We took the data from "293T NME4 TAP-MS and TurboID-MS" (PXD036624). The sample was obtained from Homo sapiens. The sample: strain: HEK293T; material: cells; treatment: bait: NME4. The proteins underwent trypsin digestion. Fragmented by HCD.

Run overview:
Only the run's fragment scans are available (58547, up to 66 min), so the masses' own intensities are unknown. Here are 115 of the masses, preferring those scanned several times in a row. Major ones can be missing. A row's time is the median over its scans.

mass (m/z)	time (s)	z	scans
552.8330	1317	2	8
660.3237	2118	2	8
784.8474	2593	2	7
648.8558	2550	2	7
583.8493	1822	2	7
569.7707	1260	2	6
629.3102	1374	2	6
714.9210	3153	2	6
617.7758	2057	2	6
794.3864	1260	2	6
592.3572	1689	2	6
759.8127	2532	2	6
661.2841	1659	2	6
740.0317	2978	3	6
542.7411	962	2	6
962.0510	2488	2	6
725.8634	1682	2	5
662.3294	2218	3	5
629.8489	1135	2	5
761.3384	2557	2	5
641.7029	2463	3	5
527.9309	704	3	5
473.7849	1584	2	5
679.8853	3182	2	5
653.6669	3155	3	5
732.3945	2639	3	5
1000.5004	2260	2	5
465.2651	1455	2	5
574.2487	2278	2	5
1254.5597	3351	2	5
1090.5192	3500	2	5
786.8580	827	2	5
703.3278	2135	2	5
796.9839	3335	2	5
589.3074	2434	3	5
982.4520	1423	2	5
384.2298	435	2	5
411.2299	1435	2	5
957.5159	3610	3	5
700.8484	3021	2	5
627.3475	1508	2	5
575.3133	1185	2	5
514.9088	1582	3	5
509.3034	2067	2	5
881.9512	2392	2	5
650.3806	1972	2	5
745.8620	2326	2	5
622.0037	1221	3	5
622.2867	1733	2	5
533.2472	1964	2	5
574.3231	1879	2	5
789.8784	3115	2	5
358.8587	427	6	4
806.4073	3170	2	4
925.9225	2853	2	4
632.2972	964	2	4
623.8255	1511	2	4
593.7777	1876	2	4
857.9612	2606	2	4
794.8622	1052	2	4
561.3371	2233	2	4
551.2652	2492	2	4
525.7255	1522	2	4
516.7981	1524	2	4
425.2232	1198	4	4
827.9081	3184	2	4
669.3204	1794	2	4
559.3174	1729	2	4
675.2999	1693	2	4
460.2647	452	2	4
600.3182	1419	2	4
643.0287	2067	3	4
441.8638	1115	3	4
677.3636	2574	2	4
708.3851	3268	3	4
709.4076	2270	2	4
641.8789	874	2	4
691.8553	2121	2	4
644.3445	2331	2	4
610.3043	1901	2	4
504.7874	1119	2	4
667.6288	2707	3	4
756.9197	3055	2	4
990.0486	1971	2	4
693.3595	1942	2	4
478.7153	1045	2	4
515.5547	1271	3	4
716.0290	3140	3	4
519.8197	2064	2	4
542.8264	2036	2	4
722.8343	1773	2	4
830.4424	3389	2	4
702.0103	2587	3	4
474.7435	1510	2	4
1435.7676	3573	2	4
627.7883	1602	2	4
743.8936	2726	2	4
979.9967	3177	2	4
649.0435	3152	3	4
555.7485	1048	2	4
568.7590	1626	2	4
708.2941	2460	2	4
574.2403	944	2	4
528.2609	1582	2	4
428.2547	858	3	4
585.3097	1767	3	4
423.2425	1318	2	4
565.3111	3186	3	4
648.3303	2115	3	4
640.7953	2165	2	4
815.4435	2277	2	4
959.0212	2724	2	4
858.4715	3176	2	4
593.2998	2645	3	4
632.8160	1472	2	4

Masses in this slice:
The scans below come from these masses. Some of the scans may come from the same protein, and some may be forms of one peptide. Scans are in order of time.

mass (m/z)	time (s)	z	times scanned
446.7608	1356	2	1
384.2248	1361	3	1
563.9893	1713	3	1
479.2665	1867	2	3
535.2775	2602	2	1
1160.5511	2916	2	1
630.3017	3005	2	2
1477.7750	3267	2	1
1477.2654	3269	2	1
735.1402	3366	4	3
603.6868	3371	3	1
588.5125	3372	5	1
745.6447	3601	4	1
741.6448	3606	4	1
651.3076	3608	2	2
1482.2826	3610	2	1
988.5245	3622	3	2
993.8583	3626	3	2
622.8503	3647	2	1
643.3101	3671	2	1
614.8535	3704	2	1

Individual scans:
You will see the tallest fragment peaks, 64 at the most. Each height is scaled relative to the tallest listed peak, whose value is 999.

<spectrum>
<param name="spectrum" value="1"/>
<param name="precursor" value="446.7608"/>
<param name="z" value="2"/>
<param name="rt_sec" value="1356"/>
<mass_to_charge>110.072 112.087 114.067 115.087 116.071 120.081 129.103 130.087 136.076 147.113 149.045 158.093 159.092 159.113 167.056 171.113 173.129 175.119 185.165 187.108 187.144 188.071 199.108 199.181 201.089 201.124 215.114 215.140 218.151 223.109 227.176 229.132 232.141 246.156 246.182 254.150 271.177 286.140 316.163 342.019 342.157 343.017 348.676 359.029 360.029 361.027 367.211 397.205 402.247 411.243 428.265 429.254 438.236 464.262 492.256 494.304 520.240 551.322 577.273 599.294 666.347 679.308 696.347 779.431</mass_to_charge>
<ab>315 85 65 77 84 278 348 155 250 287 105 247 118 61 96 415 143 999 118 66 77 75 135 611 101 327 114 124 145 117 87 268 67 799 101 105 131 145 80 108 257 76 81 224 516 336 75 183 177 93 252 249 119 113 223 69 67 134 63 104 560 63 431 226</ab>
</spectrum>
Peak identities: y1 +K 147.113, y2 +A 218.151, y4 +GY 438.236, y5 +L 551.322, y6 +D 666.347, y7 +I 779.431, b2 +II 227.176, y1-H2O 129.103, y1-NH3 130.087, y2-NH3 201.124, a2 199.181, internal DLG 286.140, imm Y 136.076
Match: IIDLGYAK - almost certain
From: Inhibitor of nuclear factor kappa-B kinase subunit beta (IKBKB, O14920) (or a close relative)

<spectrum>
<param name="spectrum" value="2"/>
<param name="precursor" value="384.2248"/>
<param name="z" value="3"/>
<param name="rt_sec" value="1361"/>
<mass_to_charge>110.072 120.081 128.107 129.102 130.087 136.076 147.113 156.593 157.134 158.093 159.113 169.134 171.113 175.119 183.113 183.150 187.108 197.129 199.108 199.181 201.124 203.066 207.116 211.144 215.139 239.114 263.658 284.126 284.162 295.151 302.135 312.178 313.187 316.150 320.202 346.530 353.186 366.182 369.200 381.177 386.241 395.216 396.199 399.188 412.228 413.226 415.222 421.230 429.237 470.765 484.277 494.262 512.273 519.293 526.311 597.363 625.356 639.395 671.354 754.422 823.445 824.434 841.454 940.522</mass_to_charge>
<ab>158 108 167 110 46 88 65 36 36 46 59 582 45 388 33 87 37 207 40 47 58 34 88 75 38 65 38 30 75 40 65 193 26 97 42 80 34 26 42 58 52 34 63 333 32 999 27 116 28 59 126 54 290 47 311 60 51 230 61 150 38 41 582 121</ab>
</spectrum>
Peak identities: y1 +K 147.113, y3^2+ +AF 183.113, y7 841.454, y7^2+ 421.230, y8 +V 940.522, y8^2+ 470.765, y9^2+ +P 519.293, y9^3+ 346.530, b2 +LP 211.144, y1-H2O 129.102, y1-NH3 130.087, y7-H2O 823.445, y7-NH3 824.434, y7-H2O^2+ 412.228, b9-NH3^2+ 494.262, a2 183.150, imm F 120.081
Match: LPVFNKSAFK - highly likely
From: [Pyruvate dehydrogenase (acetyl-transferring)] kinase isozyme 4, mitochondrial (PDK4, Q16654)

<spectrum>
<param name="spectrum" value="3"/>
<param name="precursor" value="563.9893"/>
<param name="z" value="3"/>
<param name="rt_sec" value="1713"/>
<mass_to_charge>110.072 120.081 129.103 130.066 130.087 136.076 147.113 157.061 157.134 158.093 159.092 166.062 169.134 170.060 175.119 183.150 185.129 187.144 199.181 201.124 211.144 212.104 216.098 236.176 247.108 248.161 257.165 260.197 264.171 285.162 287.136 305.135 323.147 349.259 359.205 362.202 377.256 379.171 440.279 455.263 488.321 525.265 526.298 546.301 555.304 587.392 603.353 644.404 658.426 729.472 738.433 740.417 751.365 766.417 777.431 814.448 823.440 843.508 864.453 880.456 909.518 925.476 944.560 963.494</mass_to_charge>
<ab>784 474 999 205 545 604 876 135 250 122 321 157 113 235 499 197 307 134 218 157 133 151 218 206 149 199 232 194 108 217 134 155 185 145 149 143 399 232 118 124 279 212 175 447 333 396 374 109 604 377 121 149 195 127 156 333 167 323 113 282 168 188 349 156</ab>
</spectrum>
Peak identities: y1 +K 147.113, y2 +L 260.197, y3^2+ +L 187.144, y6 +SSP 644.404, y8 +HQ 909.518, y8^2+ 455.263, y13^2+ 740.417, y14^3+ +P 526.298, b2 +IP 211.144, y1-H2O 129.103, y1-NH3 130.087, a2 183.150, imm H 110.072
Match: IPNTELIHQSSPLLK - highly likely
From: DIS3-like exonuclease 1 (DIS3L, Q8TF46)
Apparently also in the isolation window: LATNAAVTVLR (2+, m/z 564.84): y1 175.119, b2 185.129, y4 488.321, y5 587.392, y6 658.426, y8 843.508, y9 944.560

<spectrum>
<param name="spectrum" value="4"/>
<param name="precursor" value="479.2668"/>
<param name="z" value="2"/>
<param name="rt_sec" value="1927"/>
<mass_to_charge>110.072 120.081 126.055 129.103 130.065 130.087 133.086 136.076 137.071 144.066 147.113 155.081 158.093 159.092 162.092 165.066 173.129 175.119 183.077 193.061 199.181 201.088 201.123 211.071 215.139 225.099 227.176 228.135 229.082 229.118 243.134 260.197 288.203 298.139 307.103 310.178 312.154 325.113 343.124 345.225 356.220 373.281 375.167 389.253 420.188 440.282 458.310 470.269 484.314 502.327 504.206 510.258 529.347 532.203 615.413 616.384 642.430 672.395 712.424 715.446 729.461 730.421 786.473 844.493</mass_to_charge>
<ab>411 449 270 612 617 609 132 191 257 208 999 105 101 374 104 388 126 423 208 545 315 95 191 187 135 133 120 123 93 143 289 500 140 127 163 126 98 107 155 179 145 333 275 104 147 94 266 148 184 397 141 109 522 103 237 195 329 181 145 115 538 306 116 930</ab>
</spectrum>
Peak identities: y1 +K 147.113, y2 +L 260.197, y3 +L 373.281, y4 +E 502.327, y5 +L 615.413, y6 +N 729.461, y7 +G 786.473, b2 +[Acetyl]-EG 229.082, b3 +N 343.124, y1-H2O 129.103, y1-NH3 130.087, y4-H2O 484.314, y6-NH3 712.424, y6-H2O^2+ 356.220, b2-H2O 211.071, b3-H2O 325.113, a1 144.066, a2 201.088, parent-H2O^2+ 470.269
Match: [Acetyl]-EGNLELLK - highly likely
From: Small ribosomal subunit protein mS35 (MRPS35, P82673)

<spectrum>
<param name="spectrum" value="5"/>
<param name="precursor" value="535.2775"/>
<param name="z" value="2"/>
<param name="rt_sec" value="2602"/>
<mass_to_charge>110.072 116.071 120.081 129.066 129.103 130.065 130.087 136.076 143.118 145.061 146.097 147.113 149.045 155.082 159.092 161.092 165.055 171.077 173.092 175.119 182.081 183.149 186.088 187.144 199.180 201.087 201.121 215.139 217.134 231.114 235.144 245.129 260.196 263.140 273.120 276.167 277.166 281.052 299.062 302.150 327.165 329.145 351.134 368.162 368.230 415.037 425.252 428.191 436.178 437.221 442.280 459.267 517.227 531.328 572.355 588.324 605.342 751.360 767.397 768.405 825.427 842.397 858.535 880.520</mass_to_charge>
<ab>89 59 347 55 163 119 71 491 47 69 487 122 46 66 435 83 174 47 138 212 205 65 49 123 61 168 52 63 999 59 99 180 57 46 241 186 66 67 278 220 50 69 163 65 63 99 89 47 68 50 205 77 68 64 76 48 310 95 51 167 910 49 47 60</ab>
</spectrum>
Peak identities: y1 +R 175.119, y4 +GPL 442.280, y5 +Y 605.342, y6 +Y 768.405, y7 +G 825.427, b2 +[Delta:H(2)C(2)]-AF 245.129, b3 +G 302.150, y3-NH3 368.230, y4-NH3 425.252, a2 217.134, internal GP 155.082, internal FGY 368.162, imm F 120.081, imm Y 136.076
Match: [Delta:H(2)C(2)]-AFGYYGPLR - highly likely
From: Serine/arginine-rich splicing factor 3 (SRSF3, P84103)

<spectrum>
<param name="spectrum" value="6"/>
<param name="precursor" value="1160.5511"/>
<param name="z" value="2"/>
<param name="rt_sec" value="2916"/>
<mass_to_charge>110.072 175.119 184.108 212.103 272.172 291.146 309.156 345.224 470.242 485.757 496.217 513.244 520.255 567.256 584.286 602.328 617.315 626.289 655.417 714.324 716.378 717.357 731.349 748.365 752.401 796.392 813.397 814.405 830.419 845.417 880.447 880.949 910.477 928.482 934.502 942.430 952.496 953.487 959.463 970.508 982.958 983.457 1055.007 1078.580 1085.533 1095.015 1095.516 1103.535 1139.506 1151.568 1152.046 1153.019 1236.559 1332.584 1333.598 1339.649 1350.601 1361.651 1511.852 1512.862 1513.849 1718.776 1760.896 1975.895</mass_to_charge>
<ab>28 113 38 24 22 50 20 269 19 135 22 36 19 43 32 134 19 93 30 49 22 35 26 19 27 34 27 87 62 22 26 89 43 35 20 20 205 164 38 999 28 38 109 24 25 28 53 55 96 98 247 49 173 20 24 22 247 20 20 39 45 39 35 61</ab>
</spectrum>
Peak identities: y1 +R 175.119, y3 +AV 345.224, y6 +AAD 602.328, y7 +D 717.357, y9 +PR 970.508, y10 +D 1085.533, y12 +FE 1361.651, y19^2+ 1055.007, y20^2+ +P 1103.535, b2 +NP 212.103, b3 +P 309.156, b5 +GF 513.244, b6 +A 584.286, b7 +F 731.349, b8 +V 830.419, b9 +E 959.463, b12 +FED 1350.601, b15 +PRD 1718.776, b18 +AAD 1975.895, y9-H2O 952.496, y9-NH3 953.487, y20-NH3^2+ 1095.015, b3-H2O 291.146, b5-NH3 496.217, b6-NH3 567.256, b7-NH3 714.324, b8-NH3 813.397, b9-NH3 942.430, b12-H2O 1332.584, a2 184.108, parent-NH3^2+ 1152.046, internal PPGFA 470.242, internal PGFAF 520.255, internal PRDAAD 626.289, y20-NH3^2+ isotope 1095.516, b12-H2O isotope 1333.598
Match: NPPGFAFVEFEDPRDAADAVR - almost certain
From: Serine/arginine-rich splicing factor 3 (SRSF3, P84103)

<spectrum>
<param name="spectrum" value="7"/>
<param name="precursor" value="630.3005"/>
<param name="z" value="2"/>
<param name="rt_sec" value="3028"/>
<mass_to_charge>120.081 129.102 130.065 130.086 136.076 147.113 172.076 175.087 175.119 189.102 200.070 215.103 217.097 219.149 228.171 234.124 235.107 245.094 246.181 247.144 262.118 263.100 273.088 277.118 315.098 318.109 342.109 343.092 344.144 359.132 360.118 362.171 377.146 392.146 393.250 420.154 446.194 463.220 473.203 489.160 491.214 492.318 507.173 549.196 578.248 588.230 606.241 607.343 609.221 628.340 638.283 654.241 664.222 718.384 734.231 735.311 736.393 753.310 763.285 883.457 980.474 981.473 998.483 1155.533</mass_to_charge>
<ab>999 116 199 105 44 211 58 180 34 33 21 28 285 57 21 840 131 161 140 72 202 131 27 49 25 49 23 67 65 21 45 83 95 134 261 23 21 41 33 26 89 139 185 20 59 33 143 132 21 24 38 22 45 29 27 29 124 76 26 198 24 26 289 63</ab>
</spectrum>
Peak identities: y1 +K 147.113, y2 +V 246.181, y3 +F 393.250, y4 +V 492.318, y5 +D 607.343, y6 +E 736.393, y7 +F 883.457, y8 +D 998.483, b2 +NF 262.118, b3 +D 377.146, y1-H2O 129.102, y1-NH3 130.086, y2-H2O 228.171, y6-H2O 718.384, y8-H2O 980.474, b2-NH3 245.094, b3-H2O 359.132, b3-NH3 360.118, a2 234.124, internal DV 215.103, internal VF-CO 219.149, internal FD-CO 235.107, internal VF 247.144, internal FD 263.100, internal FE 277.118, internal EDV 344.144, internal DVF 362.171, internal DFE 392.146, internal FEDV 491.214, internal DFED 507.173, imm F 120.081, y8-H2O isotope 981.473
Match: NFDFEDVFVK - almost certain
From: NADH dehydrogenase [ubiquinone] 1 alpha subcomplex subunit 9, mitochondrial (NDUFA9, Q16795)

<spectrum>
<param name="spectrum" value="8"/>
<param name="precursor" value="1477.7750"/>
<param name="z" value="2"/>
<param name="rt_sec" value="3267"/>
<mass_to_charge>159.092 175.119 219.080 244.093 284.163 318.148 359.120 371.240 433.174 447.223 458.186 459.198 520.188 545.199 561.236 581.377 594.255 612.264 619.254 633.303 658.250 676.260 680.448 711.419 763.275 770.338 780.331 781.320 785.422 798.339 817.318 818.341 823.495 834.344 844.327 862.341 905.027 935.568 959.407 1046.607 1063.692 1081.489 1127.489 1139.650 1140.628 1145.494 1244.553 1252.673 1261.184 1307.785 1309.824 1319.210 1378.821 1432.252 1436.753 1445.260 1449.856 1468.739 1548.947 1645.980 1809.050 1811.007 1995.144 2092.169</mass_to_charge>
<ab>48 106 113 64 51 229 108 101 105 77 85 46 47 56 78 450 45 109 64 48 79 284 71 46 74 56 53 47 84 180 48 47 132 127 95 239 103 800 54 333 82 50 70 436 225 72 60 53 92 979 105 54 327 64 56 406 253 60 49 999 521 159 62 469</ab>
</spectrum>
Peak identities: y1 +R 175.119, y3 +PV 371.240, y5 +PL 581.377, y6 +V 680.448, y9 +PSA 935.568, y12 +PFK 1307.785, y13 +A 1378.821, y14 +A 1449.856, y16 +PV 1645.980, y16^2+ 823.495, y17 +Y 1809.050, y17^2+ 905.027, y19 +SV 1995.144, y20^2+ +P 1046.607, y21^2+ +W 1139.650, y23^2+ +QD 1261.184, b2 +M[Oxidation]A 219.080, b3 +V 318.148, b4 +D 433.174, b5 +Q 561.236, b6 +D 676.260, b7 +W 862.341, b10 +PSV 1145.494, y23-NH3^2+ 1252.673, b6-CH4SO 612.264, b6-H2O 658.250, b7-CH4SO 798.339, b7-H2O 844.327, b10-CH4SO 1081.489, b10-H2O 1127.489, b11-CH4SO 1244.553, a7 834.344, internal DQ 244.093, internal PSV 284.163, internal DQD 359.120, internal PSVY 447.223, internal VDQD 458.186, internal DQDW 545.199, imm W 159.092
Match: M[Oxidation]AVDQDWPSVYPVAAPFKPSAVPLPVR as its M+1 isotope - almost certain
From: Small ribosomal subunit protein mS35 (MRPS35, P82673)

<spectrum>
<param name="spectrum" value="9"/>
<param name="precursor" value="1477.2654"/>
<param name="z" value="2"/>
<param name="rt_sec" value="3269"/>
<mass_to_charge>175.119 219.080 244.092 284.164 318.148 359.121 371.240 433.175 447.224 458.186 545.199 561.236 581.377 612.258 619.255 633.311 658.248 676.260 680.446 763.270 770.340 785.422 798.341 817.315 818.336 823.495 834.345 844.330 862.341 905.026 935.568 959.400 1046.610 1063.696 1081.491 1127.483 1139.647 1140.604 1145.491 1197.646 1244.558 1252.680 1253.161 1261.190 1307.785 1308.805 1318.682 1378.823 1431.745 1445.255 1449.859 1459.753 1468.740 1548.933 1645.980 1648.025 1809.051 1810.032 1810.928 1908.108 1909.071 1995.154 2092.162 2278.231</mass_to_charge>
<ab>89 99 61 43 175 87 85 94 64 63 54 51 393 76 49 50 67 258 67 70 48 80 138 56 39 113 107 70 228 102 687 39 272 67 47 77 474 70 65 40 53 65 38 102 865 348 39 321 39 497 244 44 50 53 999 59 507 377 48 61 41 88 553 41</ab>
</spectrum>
Peak identities: y1 +R 175.119, y3 +PV 371.240, y5 +PL 581.377, y6 +V 680.446, y9 +PSA 935.568, y12 +PFK 1307.785, y13 +A 1378.823, y14 +A 1449.859, y15 +V 1548.933, y16 +P 1645.980, y16^2+ 823.495, y17 +Y 1809.051, y17^2+ 905.026, y18 +V 1908.108, y19 +S 1995.154, y20^2+ +P 1046.610, y21^2+ +W 1139.647, y23^2+ +QD 1261.190, b2 +M[Oxidation]A 219.080, b3 +V 318.148, b4 +D 433.175, b5 +Q 561.236, b6 +D 676.260, b7 +W 862.341, b8 +P 959.400, b10 +SV 1145.491, y23-NH3^2+ 1252.680, b6-H2O 658.248, b7-CH4SO 798.341, b7-H2O 844.330, b10-CH4SO 1081.491, b10-H2O 1127.483, b11-CH4SO 1244.558, a7 834.345, parent-NH3^2+ 1468.740, internal DQ 244.092, internal DQD 359.121, internal PSVY 447.224, internal VDQD 458.186, internal DQDW 545.199
Match: M[Oxidation]AVDQDWPSVYPVAAPFKPSAVPLPVR - almost certain
From: Small ribosomal subunit protein mS35 (MRPS35, P82673)

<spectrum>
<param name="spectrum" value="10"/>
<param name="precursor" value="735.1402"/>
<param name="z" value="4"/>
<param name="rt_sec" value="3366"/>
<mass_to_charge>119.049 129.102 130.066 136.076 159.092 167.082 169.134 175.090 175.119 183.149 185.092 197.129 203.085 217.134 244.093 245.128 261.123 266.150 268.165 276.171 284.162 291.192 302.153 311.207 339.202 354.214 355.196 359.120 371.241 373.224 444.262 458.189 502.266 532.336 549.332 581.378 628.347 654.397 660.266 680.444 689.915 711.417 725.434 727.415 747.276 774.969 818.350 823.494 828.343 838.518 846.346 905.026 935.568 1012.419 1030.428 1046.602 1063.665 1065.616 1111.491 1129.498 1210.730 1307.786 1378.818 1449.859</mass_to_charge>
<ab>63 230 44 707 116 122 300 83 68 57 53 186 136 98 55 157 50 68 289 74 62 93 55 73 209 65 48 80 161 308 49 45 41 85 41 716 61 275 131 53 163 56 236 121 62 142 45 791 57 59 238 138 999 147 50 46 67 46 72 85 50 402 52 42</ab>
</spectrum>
Relative to scan 9, the neutral mass is about 15.98 Da lighter. The peaks in common include scan 9's y6, y9, y12, y13, y14, y16^2+, y17^2+ and y20^2+. Shifted by that mass: that scan's b6 to 660.266, b7 to 846.346, b10 to 1129.498.
Peak identities: y1 +R 175.119, y3 +PV 371.241, y5 +PL 581.378, y5^2+ 291.192, y6 +V 680.444, y8 +SA 838.518, y9 +P 935.568, y10 +K 1063.665, y10^2+ 532.336, y11 +F 1210.730, y12 +P 1307.786, y12^2+ 654.397, y13 +A 1378.818, y13^2+ 689.915, y14 +A 1449.859, y14^2+ 725.434, y15^2+ +V 774.969, y16^2+ +P 823.494, y16^3+ 549.332, y17^2+ +Y 905.026, y20^2+ +PSV 1046.602, b2 +MA 203.085, b3 +V 302.153, b6 +DQD 660.266, b7 +W 846.346, b9 +PS 1030.428, b10 +V 1129.498, y3-NH3 354.214, b7-H2O 828.343, b9-H2O 1012.419, b10-H2O 1111.491, a2 175.090, a7 818.350, internal PS-H2O 167.082, internal PV-CO 169.134, internal PS 185.092, internal PV 197.129, internal PF-CO 217.134, internal DQ 244.093, internal PF 245.128, internal YP 261.123, internal PSV-H2O 266.150, internal PVA 268.165, internal FK 276.171, internal PSV 284.162, internal PVAA 339.202, internal PSAV 355.196, internal DQD 359.120, internal PFK 373.224, internal APFK 444.262, internal VDQD 458.189, internal PFKPSA 628.347, imm Y 136.076, imm W 159.092
Match: MAVDQDWPSVYPVAAPFKPSAVPLPVR - almost certain
From: Small ribosomal subunit protein mS35 (MRPS35, P82673)

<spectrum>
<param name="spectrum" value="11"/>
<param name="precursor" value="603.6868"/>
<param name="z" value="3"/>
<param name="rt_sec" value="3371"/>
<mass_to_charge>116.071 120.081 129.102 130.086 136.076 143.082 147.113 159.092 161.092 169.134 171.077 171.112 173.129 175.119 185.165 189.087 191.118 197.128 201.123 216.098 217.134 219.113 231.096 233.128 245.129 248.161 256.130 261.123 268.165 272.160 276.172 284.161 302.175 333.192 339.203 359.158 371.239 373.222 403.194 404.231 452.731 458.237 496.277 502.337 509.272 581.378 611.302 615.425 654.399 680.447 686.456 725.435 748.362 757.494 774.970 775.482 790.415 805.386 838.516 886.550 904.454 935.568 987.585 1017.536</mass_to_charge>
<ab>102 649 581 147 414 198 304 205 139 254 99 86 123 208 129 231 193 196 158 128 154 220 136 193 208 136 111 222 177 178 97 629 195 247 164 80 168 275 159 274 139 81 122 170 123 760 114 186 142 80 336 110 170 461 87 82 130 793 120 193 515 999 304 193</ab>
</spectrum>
Against scan 10, the neutral mass is about 1128.49 Da lighter. The peaks in common include that scan's y3, y5, y6, y8, y9, y12^2+, y14^2+ and y15^2+.
Peak identities: y1 +R 175.119, y3 +PV 371.239, y5 +PL 581.378, y6 +V 680.447, y8 +SA 838.516, y9 +P 935.568, y12^2+ +PFK 654.399, y14^2+ +AA 725.435, y15^2+ +V 774.970, b2 +YP 261.123, a2 233.128, internal PSA 256.130, internal PVA 268.165, internal PVAA 339.203, internal PFK 373.222, imm F 120.081, imm Y 136.076
Match: YPVAAPFKPSAVPLPVR - almost certain
From: Small ribosomal subunit protein mS35 (MRPS35, P82673)

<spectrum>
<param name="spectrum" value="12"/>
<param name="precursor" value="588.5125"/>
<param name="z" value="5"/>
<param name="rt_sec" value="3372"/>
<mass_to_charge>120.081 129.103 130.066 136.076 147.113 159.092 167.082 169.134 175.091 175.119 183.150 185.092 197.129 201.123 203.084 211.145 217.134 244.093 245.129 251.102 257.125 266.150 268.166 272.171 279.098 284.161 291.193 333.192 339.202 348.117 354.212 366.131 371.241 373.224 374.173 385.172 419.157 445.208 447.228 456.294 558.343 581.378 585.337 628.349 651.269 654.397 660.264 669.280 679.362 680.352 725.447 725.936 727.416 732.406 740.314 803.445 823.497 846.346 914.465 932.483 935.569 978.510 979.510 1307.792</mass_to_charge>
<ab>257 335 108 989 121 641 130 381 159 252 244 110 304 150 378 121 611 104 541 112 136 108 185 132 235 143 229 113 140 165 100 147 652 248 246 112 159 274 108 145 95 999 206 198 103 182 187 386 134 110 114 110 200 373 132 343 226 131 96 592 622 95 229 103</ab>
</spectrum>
Peak identities: y1 +R 175.119, y3 +PV 371.241, y5 +PL 581.378, y5^2+ 291.193, y9 935.569, y12 +PFK 1307.792, y12^2+ 654.397, y16^2+ 823.497, b2 +MA 203.084, b6 660.264, b7 +W 846.346, y3-NH3 354.212, a2 175.091, internal PSV-H2O 266.150, internal PVA 268.166, internal PSV 284.161, internal PVAA 339.202, internal PFK 373.224, internal PSVY 447.228, internal PFKPSA 628.349, imm F 120.081, imm Y 136.076, imm W 159.092
Match: MAVDQDWPSVYPVAAPFKPSAVPLPVR as its M+1 isotope - highly likely
From: Small ribosomal subunit protein mS35 (MRPS35, P82673)

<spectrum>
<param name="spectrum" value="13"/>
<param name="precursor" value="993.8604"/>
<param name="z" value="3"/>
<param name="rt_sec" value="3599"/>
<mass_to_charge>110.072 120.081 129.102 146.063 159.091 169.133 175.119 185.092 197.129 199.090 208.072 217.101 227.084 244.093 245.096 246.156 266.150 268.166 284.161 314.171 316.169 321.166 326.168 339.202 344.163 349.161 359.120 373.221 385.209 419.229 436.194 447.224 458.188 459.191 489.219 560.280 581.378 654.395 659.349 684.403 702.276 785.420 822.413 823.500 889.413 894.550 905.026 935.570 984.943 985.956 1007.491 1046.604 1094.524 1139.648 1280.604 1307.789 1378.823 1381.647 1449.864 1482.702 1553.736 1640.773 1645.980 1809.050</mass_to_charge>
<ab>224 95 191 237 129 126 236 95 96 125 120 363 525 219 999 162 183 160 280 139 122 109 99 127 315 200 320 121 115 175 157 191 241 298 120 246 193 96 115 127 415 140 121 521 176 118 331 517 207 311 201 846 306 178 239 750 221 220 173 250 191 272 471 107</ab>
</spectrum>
Compared with scan 9, the neutral mass is about 26.04 Da heavier. Recurring here: scan 9's y13, y14, y16, y16^2+, y17, y17^2+, y20^2+ and y21^2+.
Peak identities: y1 +R 175.119, y5 581.378, y9 935.570, y12 +PFK 1307.789, y12^2+ 654.395, y13 +A 1378.823, y14 +A 1449.864, y16 +PV 1645.980, y16^2+ 823.500, y17 +Y 1809.050, y17^2+ 905.026, y20^2+ +PSV 1046.604, y21^2+ +W 1139.648, b2 +[Delta:H(2)C(2)]-M[Oxidation]A 245.096, b3 +V 344.163, b4 +D 459.191, b6 +QD 702.276, b2-H2O 227.084, a1 146.063, a2 217.101, a3 316.169, internal PV-CO 169.133, internal PS 185.092, internal PV 197.129, internal DQ 244.093, internal PSV-H2O 266.150, internal PVA 268.166, internal PSV 284.161, internal PVAA 339.202, internal DQD 359.120, internal PFK 373.221, internal PSVY 447.224, internal VDQD 458.188, imm F 120.081, imm W 159.091
Match: [Delta:H(2)C(2)]-M[Oxidation]AVDQDWPSVYPVAAPFKPSAVPLPVR - highly likely
From: Small ribosomal subunit protein mS35 (MRPS35, P82673)

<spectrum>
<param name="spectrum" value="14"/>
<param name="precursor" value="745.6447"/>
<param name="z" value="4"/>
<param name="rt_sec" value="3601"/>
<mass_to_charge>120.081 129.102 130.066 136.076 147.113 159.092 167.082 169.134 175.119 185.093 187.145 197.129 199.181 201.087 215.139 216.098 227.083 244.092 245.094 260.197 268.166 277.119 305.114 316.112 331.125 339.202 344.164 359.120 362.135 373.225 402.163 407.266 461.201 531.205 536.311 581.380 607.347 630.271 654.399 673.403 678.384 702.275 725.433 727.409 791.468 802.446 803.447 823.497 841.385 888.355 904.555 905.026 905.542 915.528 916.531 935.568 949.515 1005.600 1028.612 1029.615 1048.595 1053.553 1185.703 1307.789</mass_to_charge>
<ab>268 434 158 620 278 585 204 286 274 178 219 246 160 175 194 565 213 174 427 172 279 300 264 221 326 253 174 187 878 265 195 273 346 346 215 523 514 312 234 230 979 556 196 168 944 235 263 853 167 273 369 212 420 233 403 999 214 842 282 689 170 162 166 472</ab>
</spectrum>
Peak identities: y1 +R 175.119, y5 581.380, y9 935.568, y12 +PFK 1307.789, y12^2+ 654.399, y14^2+ +AA 725.433, y16^2+ +PV 823.497, y17^2+ +Y 905.026, b2 +[Delta:H(2)C(2)]-M[Oxidation]A 245.094, b3 +V 344.164, b6 +DQD 702.275, b7 +W 888.355, b2-H2O 227.083, internal PVA 268.166, internal PVAA 339.202, internal DQD 359.120, internal PFK 373.225, internal VPLP 407.266, imm F 120.081, imm Y 136.076, imm W 159.092
Match: [Delta:H(2)C(2)]-M[Oxidation]AVDQDWPSVYPVAAPFKPSAVPLPVR - less likely
From: Small ribosomal subunit protein mS35 (MRPS35, P82673), if the peptide is right

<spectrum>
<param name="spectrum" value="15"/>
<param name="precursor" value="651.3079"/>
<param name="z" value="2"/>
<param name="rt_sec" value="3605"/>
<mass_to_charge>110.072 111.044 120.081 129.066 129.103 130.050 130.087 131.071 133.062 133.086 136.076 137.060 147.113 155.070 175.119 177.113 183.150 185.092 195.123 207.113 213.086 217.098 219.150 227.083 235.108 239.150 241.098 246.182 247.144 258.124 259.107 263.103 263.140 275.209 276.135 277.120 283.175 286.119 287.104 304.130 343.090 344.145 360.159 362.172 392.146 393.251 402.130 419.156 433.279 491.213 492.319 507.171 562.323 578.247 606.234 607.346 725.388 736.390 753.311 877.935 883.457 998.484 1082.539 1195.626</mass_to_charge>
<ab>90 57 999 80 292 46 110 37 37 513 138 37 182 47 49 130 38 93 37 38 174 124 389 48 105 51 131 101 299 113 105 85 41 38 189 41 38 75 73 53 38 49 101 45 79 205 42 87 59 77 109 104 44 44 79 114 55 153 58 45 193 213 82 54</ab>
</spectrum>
Against scan 7, this peptide measures about 42.01 Da heavier. Recurring here: that scan's y1, y2, y3, y4, y5, y6, y7 and y8. Moved by the same mass: that scan's b2 to 304.130, b3 to 419.156.
Peak identities: y1 +K 147.113, y2 +V 246.182, y3 +F 393.251, y4 +V 492.319, y5 +D 607.346, y6 +E 736.390, y7 +F 883.457, y8 +D 998.484, b2 +[Acetyl]-NF 304.130, b3 +D 419.156, y1-H2O 129.103, y1-NH3 130.087, b2-H2O 286.119, b2-NH3 287.104, b3-NH3 402.130, a1 129.066, a2 276.135, internal EDV 344.145, internal DVF 362.172, internal DFE 392.146, internal FEDV 491.213, internal DFED 507.171, imm F 120.081
Match: [Acetyl]-NFDFEDVFVK - about even
From: NADH dehydrogenase [ubiquinone] 1 alpha subcomplex subunit 9, mitochondrial (NDUFA9, Q16795), if the peptide is right

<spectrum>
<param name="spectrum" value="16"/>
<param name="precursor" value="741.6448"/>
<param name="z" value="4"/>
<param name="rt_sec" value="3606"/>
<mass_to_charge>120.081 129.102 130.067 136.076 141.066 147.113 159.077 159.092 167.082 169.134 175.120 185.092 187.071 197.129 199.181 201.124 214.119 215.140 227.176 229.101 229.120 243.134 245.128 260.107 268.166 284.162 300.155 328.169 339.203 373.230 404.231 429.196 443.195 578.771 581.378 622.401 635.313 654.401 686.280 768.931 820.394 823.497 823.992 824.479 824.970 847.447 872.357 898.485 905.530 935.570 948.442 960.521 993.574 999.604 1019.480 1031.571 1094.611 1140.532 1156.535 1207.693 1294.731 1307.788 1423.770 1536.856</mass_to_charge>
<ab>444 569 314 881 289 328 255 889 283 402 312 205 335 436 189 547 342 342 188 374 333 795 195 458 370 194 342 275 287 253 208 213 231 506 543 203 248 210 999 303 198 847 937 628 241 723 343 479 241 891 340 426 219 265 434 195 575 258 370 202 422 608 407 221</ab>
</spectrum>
Peak identities: y1 +R 175.120, y5 581.378, y9 935.570, y12 +PFK 1307.788, y12^2+ 654.401, y16^2+ 823.497, b2 +[Delta:H(2)C(2)]-MA 229.101, b3 +V 328.169, b4 +D 443.195, b6 +QD 686.280, b7 +W 872.357, a1 130.067, internal PVA 268.166, internal PSV 284.162, internal PVAA 339.203, imm F 120.081, imm Y 136.076, imm W 159.092, y16^2+ isotope 823.992
Match: [Delta:H(2)C(2)]-MAVDQDWPSVYPVAAPFKPSAVPLPVR - about even
From: Small ribosomal subunit protein mS35 (MRPS35, P82673), if the peptide is right

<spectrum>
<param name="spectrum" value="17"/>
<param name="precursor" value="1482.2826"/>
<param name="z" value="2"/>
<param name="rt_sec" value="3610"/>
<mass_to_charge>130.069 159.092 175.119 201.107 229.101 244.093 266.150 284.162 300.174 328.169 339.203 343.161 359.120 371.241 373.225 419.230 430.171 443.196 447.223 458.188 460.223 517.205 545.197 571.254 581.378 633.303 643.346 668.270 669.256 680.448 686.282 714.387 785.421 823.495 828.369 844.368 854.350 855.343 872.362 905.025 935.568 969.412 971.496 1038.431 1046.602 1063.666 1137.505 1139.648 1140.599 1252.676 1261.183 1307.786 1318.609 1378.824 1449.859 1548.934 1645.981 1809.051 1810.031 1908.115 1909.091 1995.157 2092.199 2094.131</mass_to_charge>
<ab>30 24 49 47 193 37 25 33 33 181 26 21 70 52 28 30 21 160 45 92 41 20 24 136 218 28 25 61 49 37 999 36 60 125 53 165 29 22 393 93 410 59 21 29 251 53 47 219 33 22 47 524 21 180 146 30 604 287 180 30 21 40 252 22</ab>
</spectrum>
Relative to scan 13, this peptide measures about 16.01 Da lighter. The peaks in common include that scan's y13, y14, y16, y16^2+, y17, y17^2+, y20^2+ and y21^2+. Shifted by that mass: scan 13's b6 to 686.282.
Peak identities: y1 +R 175.119, y3 +PV 371.241, y5 +PL 581.378, y6 +V 680.448, y9 +PSA 935.568, y10 +K 1063.666, y12 +PF 1307.786, y13 +A 1378.824, y14 +A 1449.859, y15 +V 1548.934, y16 +P 1645.981, y16^2+ 823.495, y17 +Y 1809.051, y17^2+ 905.025, y18 +V 1908.115, y19 +S 1995.157, y20 +P 2092.199, y20^2+ 1046.602, y21^2+ +W 1139.648, y23^2+ +QD 1261.183, b2 +[Delta:H(2)C(2)]-MA 229.101, b3 +V 328.169, b4 +D 443.196, b5 +Q 571.254, b6 +D 686.282, b7 +W 872.362, b8 +P 969.412, y23-NH3^2+ 1252.676, b6-H2O 668.270, b6-NH3 669.256, b7-H2O 854.350, b7-NH3 855.343, b9-H2O 1038.431, b10-H2O 1137.505, a1 130.069, a2 201.107, a3 300.174, a7 844.368, internal DQ 244.093, internal PSV-H2O 266.150, internal PSV 284.162, internal PVAA 339.203, internal VDQ 343.161, internal DQD 359.120, internal PFK 373.225, internal QDW 430.171, internal PSVY 447.223, internal VDQD 458.188, internal DQDW 545.197, internal PSVYPV 643.346, imm W 159.092
Match: [Delta:H(2)C(2)]-MAVDQDWPSVYPVAAPFKPSAVPLPVR - highly likely
From: Small ribosomal subunit protein mS35 (MRPS35, P82673)

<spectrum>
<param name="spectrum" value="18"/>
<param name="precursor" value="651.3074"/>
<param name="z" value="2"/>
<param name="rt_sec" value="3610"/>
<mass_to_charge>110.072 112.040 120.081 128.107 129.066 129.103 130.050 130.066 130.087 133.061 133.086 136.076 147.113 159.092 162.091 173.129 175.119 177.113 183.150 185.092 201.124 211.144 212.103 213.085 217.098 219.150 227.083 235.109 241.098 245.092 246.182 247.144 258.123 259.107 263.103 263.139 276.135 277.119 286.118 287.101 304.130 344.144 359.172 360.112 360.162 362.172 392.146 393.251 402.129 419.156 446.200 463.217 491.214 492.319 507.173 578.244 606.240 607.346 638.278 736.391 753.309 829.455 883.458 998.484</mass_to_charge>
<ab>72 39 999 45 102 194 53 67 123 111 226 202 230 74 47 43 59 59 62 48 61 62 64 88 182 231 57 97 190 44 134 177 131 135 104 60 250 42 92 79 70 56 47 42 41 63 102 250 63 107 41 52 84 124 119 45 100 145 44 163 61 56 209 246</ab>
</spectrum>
Against scan 7, the neutral mass is about 42.01 Da heavier. Shared peaks include that scan's y1, y2, y3, y4, y5, y6, y7 and y8. Moved by the same mass: that scan's b2 to 304.130, b3 to 419.156.
Peak identities: y1 +K 147.113, y2 +V 246.182, y3 +F 393.251, y4 +V 492.319, y5 +D 607.346, y6 +E 736.391, y7 +F 883.458, y8 +D 998.484, b2 +[Acetyl]-NF 304.130, b3 +D 419.156, y1-H2O 129.103, y1-NH3 130.087, b2-H2O 286.118, b2-NH3 287.101, b3-NH3 402.129, a1 129.066, a2 276.135, internal VF-CO 219.150, internal FD-CO 235.109, internal VF 247.144, internal FE-H2O 259.107, internal FD 263.103, internal FE 277.119, internal EDV 344.144, internal DVF 362.172, internal DFE 392.146, internal FEDV 491.214, internal DFED 507.173, imm F 120.081
Match: [Acetyl]-NFDFEDVFVK - more likely than not
From: NADH dehydrogenase [ubiquinone] 1 alpha subcomplex subunit 9, mitochondrial (NDUFA9, Q16795), if the peptide is right

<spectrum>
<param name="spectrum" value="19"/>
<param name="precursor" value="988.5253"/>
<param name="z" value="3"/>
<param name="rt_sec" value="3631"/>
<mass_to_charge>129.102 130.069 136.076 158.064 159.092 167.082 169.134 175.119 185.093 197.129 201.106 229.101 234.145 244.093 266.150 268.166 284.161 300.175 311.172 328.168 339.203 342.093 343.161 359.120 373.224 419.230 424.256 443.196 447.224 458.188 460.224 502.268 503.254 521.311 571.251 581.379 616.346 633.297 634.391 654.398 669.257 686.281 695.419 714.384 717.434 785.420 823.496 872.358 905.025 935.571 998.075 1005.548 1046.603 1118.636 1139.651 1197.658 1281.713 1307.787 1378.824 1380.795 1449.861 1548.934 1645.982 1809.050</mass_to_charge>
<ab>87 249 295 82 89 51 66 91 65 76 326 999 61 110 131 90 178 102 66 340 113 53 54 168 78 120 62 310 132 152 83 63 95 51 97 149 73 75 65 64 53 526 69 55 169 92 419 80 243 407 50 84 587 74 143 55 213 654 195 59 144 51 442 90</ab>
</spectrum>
The same neutral mass as scan 17, in a different charge state and at about the same time. The peaks in common include that scan's y14, y15, y16, y16^2+, y17, y17^2+, y20^2+ and y21^2+.
Peak identities: y1 +R 175.119, y5 581.379, y9 935.571, y12 +PFK 1307.787, y12^2+ 654.398, y13 +A 1378.824, y14 +A 1449.861, y15 +V 1548.934, y16 +P 1645.982, y16^2+ 823.496, y17 +Y 1809.050, y17^2+ 905.025, y19^2+ +SV 998.075, y20^2+ +P 1046.603, y21^2+ +W 1139.651, b1 +[Delta:H(2)C(2)]-M 158.064, b2 +A 229.101, b3 +V 328.168, b4 +D 443.196, b5 +Q 571.251, b6 +D 686.281, b7 +W 872.358, b6-NH3 669.257, a1 130.069, a2 201.106, a3 300.175, internal PS-H2O 167.082, internal PV-CO 169.134, internal PS 185.093, internal PV 197.129, internal DQ 244.093, internal PSV-H2O 266.150, internal PVA 268.166, internal PSV 284.161, internal PVAA 339.203, internal VDQ 343.161, internal DQD 359.120, internal PFK 373.224, internal PSVY 447.224, internal VDQD 458.188, imm Y 136.076, imm W 159.092
Match: [Delta:H(2)C(2)]-MAVDQDWPSVYPVAAPFKPSAVPLPVR - highly likely
From: Small ribosomal subunit protein mS35 (MRPS35, P82673)

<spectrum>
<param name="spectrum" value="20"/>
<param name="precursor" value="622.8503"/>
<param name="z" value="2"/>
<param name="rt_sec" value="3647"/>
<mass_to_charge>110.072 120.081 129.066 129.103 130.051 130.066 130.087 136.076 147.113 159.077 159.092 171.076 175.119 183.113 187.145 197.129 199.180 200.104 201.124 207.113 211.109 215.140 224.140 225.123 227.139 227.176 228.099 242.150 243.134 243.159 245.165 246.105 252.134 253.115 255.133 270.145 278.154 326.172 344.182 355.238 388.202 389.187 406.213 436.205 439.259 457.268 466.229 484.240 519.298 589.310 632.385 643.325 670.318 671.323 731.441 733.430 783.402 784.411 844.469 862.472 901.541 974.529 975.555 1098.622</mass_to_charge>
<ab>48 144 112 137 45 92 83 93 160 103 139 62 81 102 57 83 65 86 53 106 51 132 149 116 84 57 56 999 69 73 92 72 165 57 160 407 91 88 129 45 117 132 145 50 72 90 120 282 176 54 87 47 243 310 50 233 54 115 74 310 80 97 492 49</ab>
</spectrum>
Peak identities: y1 +K 147.113, y2 +M 278.154, y3 +Q 406.213, y4 +L 519.298, y5 +L 632.385, y6 +T 733.430, y7 +E 862.472, y8 +L 975.555, b2 +[Acetyl]-NI 270.145, y1-H2O 129.103, y1-NH3 130.087, y3-H2O 388.202, y3-NH3 389.187, y7-H2O 844.469, b2-H2O 252.134, b2-NH3 253.115, a1 129.066, a2 242.150, a3 355.238, internal TL-CO 187.145, internal TL-H2O 197.129, internal IL-CO 199.180, internal TL 215.140, internal LE-H2O 225.123, internal IL 227.176, internal LE 243.134, internal LET-H2O 326.172, internal LET 344.182, internal ILET 457.268
Match: [Acetyl]-NILETLLQMK - more likely than not
From: Small ribosomal subunit protein mS35 (MRPS35, P82673), if the peptide is right

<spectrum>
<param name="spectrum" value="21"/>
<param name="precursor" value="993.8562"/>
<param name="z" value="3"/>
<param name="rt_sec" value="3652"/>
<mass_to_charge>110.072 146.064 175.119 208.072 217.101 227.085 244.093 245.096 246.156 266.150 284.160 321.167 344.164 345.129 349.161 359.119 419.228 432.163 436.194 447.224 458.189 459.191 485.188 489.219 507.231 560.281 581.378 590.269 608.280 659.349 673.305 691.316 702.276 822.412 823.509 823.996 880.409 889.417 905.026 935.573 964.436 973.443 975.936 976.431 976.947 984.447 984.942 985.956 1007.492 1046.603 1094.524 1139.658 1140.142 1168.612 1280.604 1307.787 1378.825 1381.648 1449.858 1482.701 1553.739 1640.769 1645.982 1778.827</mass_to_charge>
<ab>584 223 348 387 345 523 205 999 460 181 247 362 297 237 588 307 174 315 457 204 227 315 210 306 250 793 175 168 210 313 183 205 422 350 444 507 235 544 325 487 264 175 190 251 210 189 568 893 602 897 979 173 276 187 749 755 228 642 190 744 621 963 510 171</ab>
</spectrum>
The same precursor as scan 13. Recurring here: that scan's y5, y9, y12, y13, y14, y16, y17^2+ and y20^2+.
Peak identities: y1 +R 175.119, y5 581.378, y9 935.573, y12 +PFK 1307.787, y13 +A 1378.825, y14 +A 1449.858, y16 +PV 1645.982, y17^2+ +Y 905.026, y20^2+ +PSV 1046.603, b2 +[Delta:H(2)C(2)]-M[Oxidation]A 245.096, b3 +V 344.164, b4 +D 459.191, b6 +QD 702.276, b2-H2O 227.085, a1 146.064, a2 217.101, internal PSV-H2O 266.150, internal PSV 284.160, internal DQD 359.119, internal PSVY 447.224, internal VDQD 458.189
Match: [Delta:H(2)C(2)]-M[Oxidation]AVDQDWPSVYPVAAPFKPSAVPLPVR - highly likely
From: Small ribosomal subunit protein mS35 (MRPS35, P82673)

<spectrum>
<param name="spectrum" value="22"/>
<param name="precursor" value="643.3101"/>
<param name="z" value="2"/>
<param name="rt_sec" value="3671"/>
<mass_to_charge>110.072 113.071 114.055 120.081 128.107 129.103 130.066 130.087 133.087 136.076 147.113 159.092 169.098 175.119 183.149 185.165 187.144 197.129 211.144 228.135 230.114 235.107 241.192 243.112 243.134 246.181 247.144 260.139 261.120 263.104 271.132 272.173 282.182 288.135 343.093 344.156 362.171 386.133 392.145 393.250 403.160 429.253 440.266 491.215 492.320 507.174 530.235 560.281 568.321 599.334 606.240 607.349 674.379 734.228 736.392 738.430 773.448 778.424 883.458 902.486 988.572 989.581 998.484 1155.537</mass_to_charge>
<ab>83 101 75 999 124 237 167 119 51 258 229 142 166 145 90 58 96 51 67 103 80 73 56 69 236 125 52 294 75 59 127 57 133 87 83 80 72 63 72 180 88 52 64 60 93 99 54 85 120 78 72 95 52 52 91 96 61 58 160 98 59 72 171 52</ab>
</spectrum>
Compared with scan 7, this peptide measures about 26.02 Da heavier. The peaks in common include that scan's y1, y2, y3, y4, y5, y6, y7 and y8. Moved by the same mass: scan 7's b2 to 288.135, b3 to 403.160.
Peak identities: y1 +K 147.113, y2 +V 246.181, y3 +F 393.250, y4 +V 492.320, y5 +D 607.349, y6 +E 736.392, y7 +F 883.458, y8 +D 998.484, b2 +[Delta:H(2)C(2)]-NF 288.135, b3 +D 403.160, y1-H2O 129.103, y1-NH3 130.087, b3-NH3 386.133, a1 113.071, a2 260.139, internal DVF 362.171, internal DFE 392.145, internal FEDV 491.215, internal DFED 507.174, imm F 120.081
Match: [Delta:H(2)C(2)]-NFDFEDVFVK - highly likely
From: NADH dehydrogenase [ubiquinone] 1 alpha subcomplex subunit 9, mitochondrial (NDUFA9, Q16795)

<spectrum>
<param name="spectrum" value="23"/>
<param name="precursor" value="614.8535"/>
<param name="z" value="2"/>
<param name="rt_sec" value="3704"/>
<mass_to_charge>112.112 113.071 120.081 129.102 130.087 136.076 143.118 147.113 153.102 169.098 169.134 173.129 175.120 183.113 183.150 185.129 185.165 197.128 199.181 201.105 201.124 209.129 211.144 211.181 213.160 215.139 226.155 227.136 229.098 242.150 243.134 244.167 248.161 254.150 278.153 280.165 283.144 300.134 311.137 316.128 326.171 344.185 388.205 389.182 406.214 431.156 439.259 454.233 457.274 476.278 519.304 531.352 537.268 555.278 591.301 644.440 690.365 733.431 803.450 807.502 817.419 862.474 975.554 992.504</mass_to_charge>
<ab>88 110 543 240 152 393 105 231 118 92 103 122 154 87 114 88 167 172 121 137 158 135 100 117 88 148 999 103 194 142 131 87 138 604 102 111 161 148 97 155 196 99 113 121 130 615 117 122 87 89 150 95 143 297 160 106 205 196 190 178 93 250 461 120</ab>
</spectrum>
Peak identities: y1 +K 147.113, y2 +M 278.153, y3 +Q 406.214, y4 +L 519.304, y6 +TL 733.431, y7 +E 862.474, y8 +L 975.554, b2 +[Delta:H(2)C(2)]-NI 254.150, y1-H2O 129.102, y1-NH3 130.087, y3-H2O 388.205, y3-NH3 389.182, a1 113.071, a2 226.155, internal LET-H2O 326.171, internal LET 344.185
Match: [Delta:H(2)C(2)]-NILETLLQMK - highly likely
From: Small ribosomal subunit protein mS35 (MRPS35, P82673)

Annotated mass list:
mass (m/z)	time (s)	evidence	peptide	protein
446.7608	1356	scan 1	IIDLGYAK	IKBKB (or a close relative)
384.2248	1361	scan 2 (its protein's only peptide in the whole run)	LPVFNKSAFK	PDK4 (rests on one peptide)
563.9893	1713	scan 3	IPNTELIHQSSPLLK	DIS3L
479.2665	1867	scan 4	[Acetyl]-EGNLELLK	MRPS35
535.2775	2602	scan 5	[Delta:H(2)C(2)]-AFGYYGPLR	SRSF3
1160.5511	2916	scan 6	NPPGFAFVEFEDPRDAADAVR	SRSF3
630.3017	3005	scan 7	NFDFEDVFVK	NDUFA9
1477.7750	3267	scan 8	M[Oxidation]AVDQDWPSVYPVAAPFKPSAVPLPVR as its M+1 isotope	MRPS35
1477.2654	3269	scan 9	M[Oxidation]AVDQDWPSVYPVAAPFKPSAVPLPVR	MRPS35
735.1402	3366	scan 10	MAVDQDWPSVYPVAAPFKPSAVPLPVR	MRPS35
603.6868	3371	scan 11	YPVAAPFKPSAVPLPVR	MRPS35
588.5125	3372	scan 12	MAVDQDWPSVYPVAAPFKPSAVPLPVR as its M+1 isotope	MRPS35
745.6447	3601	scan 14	[Delta:H(2)C(2)]-M[Oxidation]AVDQDWPSVYPVAAPFKPSAVPLPVR (only a guess)	MRPS35, if the peptide is right
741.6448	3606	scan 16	[Delta:H(2)C(2)]-MAVDQDWPSVYPVAAPFKPSAVPLPVR (only a guess)	MRPS35, if the peptide is right
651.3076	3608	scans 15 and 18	[Acetyl]-NFDFEDVFVK (uncertain)	NDUFA9, if the peptide is right
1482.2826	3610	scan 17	[Delta:H(2)C(2)]-MAVDQDWPSVYPVAAPFKPSAVPLPVR	MRPS35
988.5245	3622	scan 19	[Delta:H(2)C(2)]-MAVDQDWPSVYPVAAPFKPSAVPLPVR	MRPS35
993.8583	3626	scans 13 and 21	[Delta:H(2)C(2)]-M[Oxidation]AVDQDWPSVYPVAAPFKPSAVPLPVR	MRPS35
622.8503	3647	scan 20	[Acetyl]-NILETLLQMK (uncertain)	MRPS35, if the peptide is right
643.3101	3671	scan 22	[Delta:H(2)C(2)]-NFDFEDVFVK	NDUFA9
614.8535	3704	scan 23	[Delta:H(2)C(2)]-NILETLLQMK	MRPS35

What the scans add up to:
- Scans 4, 8, 9, 10, 11, 12, 13, 17, 19, 21 and 23: 4 peptides of Small ribosomal subunit protein mS35 (MRPS35, P82673). These scans cover residues 60-86, 100-107 and 261-270 of its 323 residues. Scans 14, 16 and 20 may belong here too.
- Scans 5 and 6: 2 peptides of Serine/arginine-rich splicing factor 3 (SRSF3, P84103). These scans cover residues 29-37 and 44-64 of its 164 residues.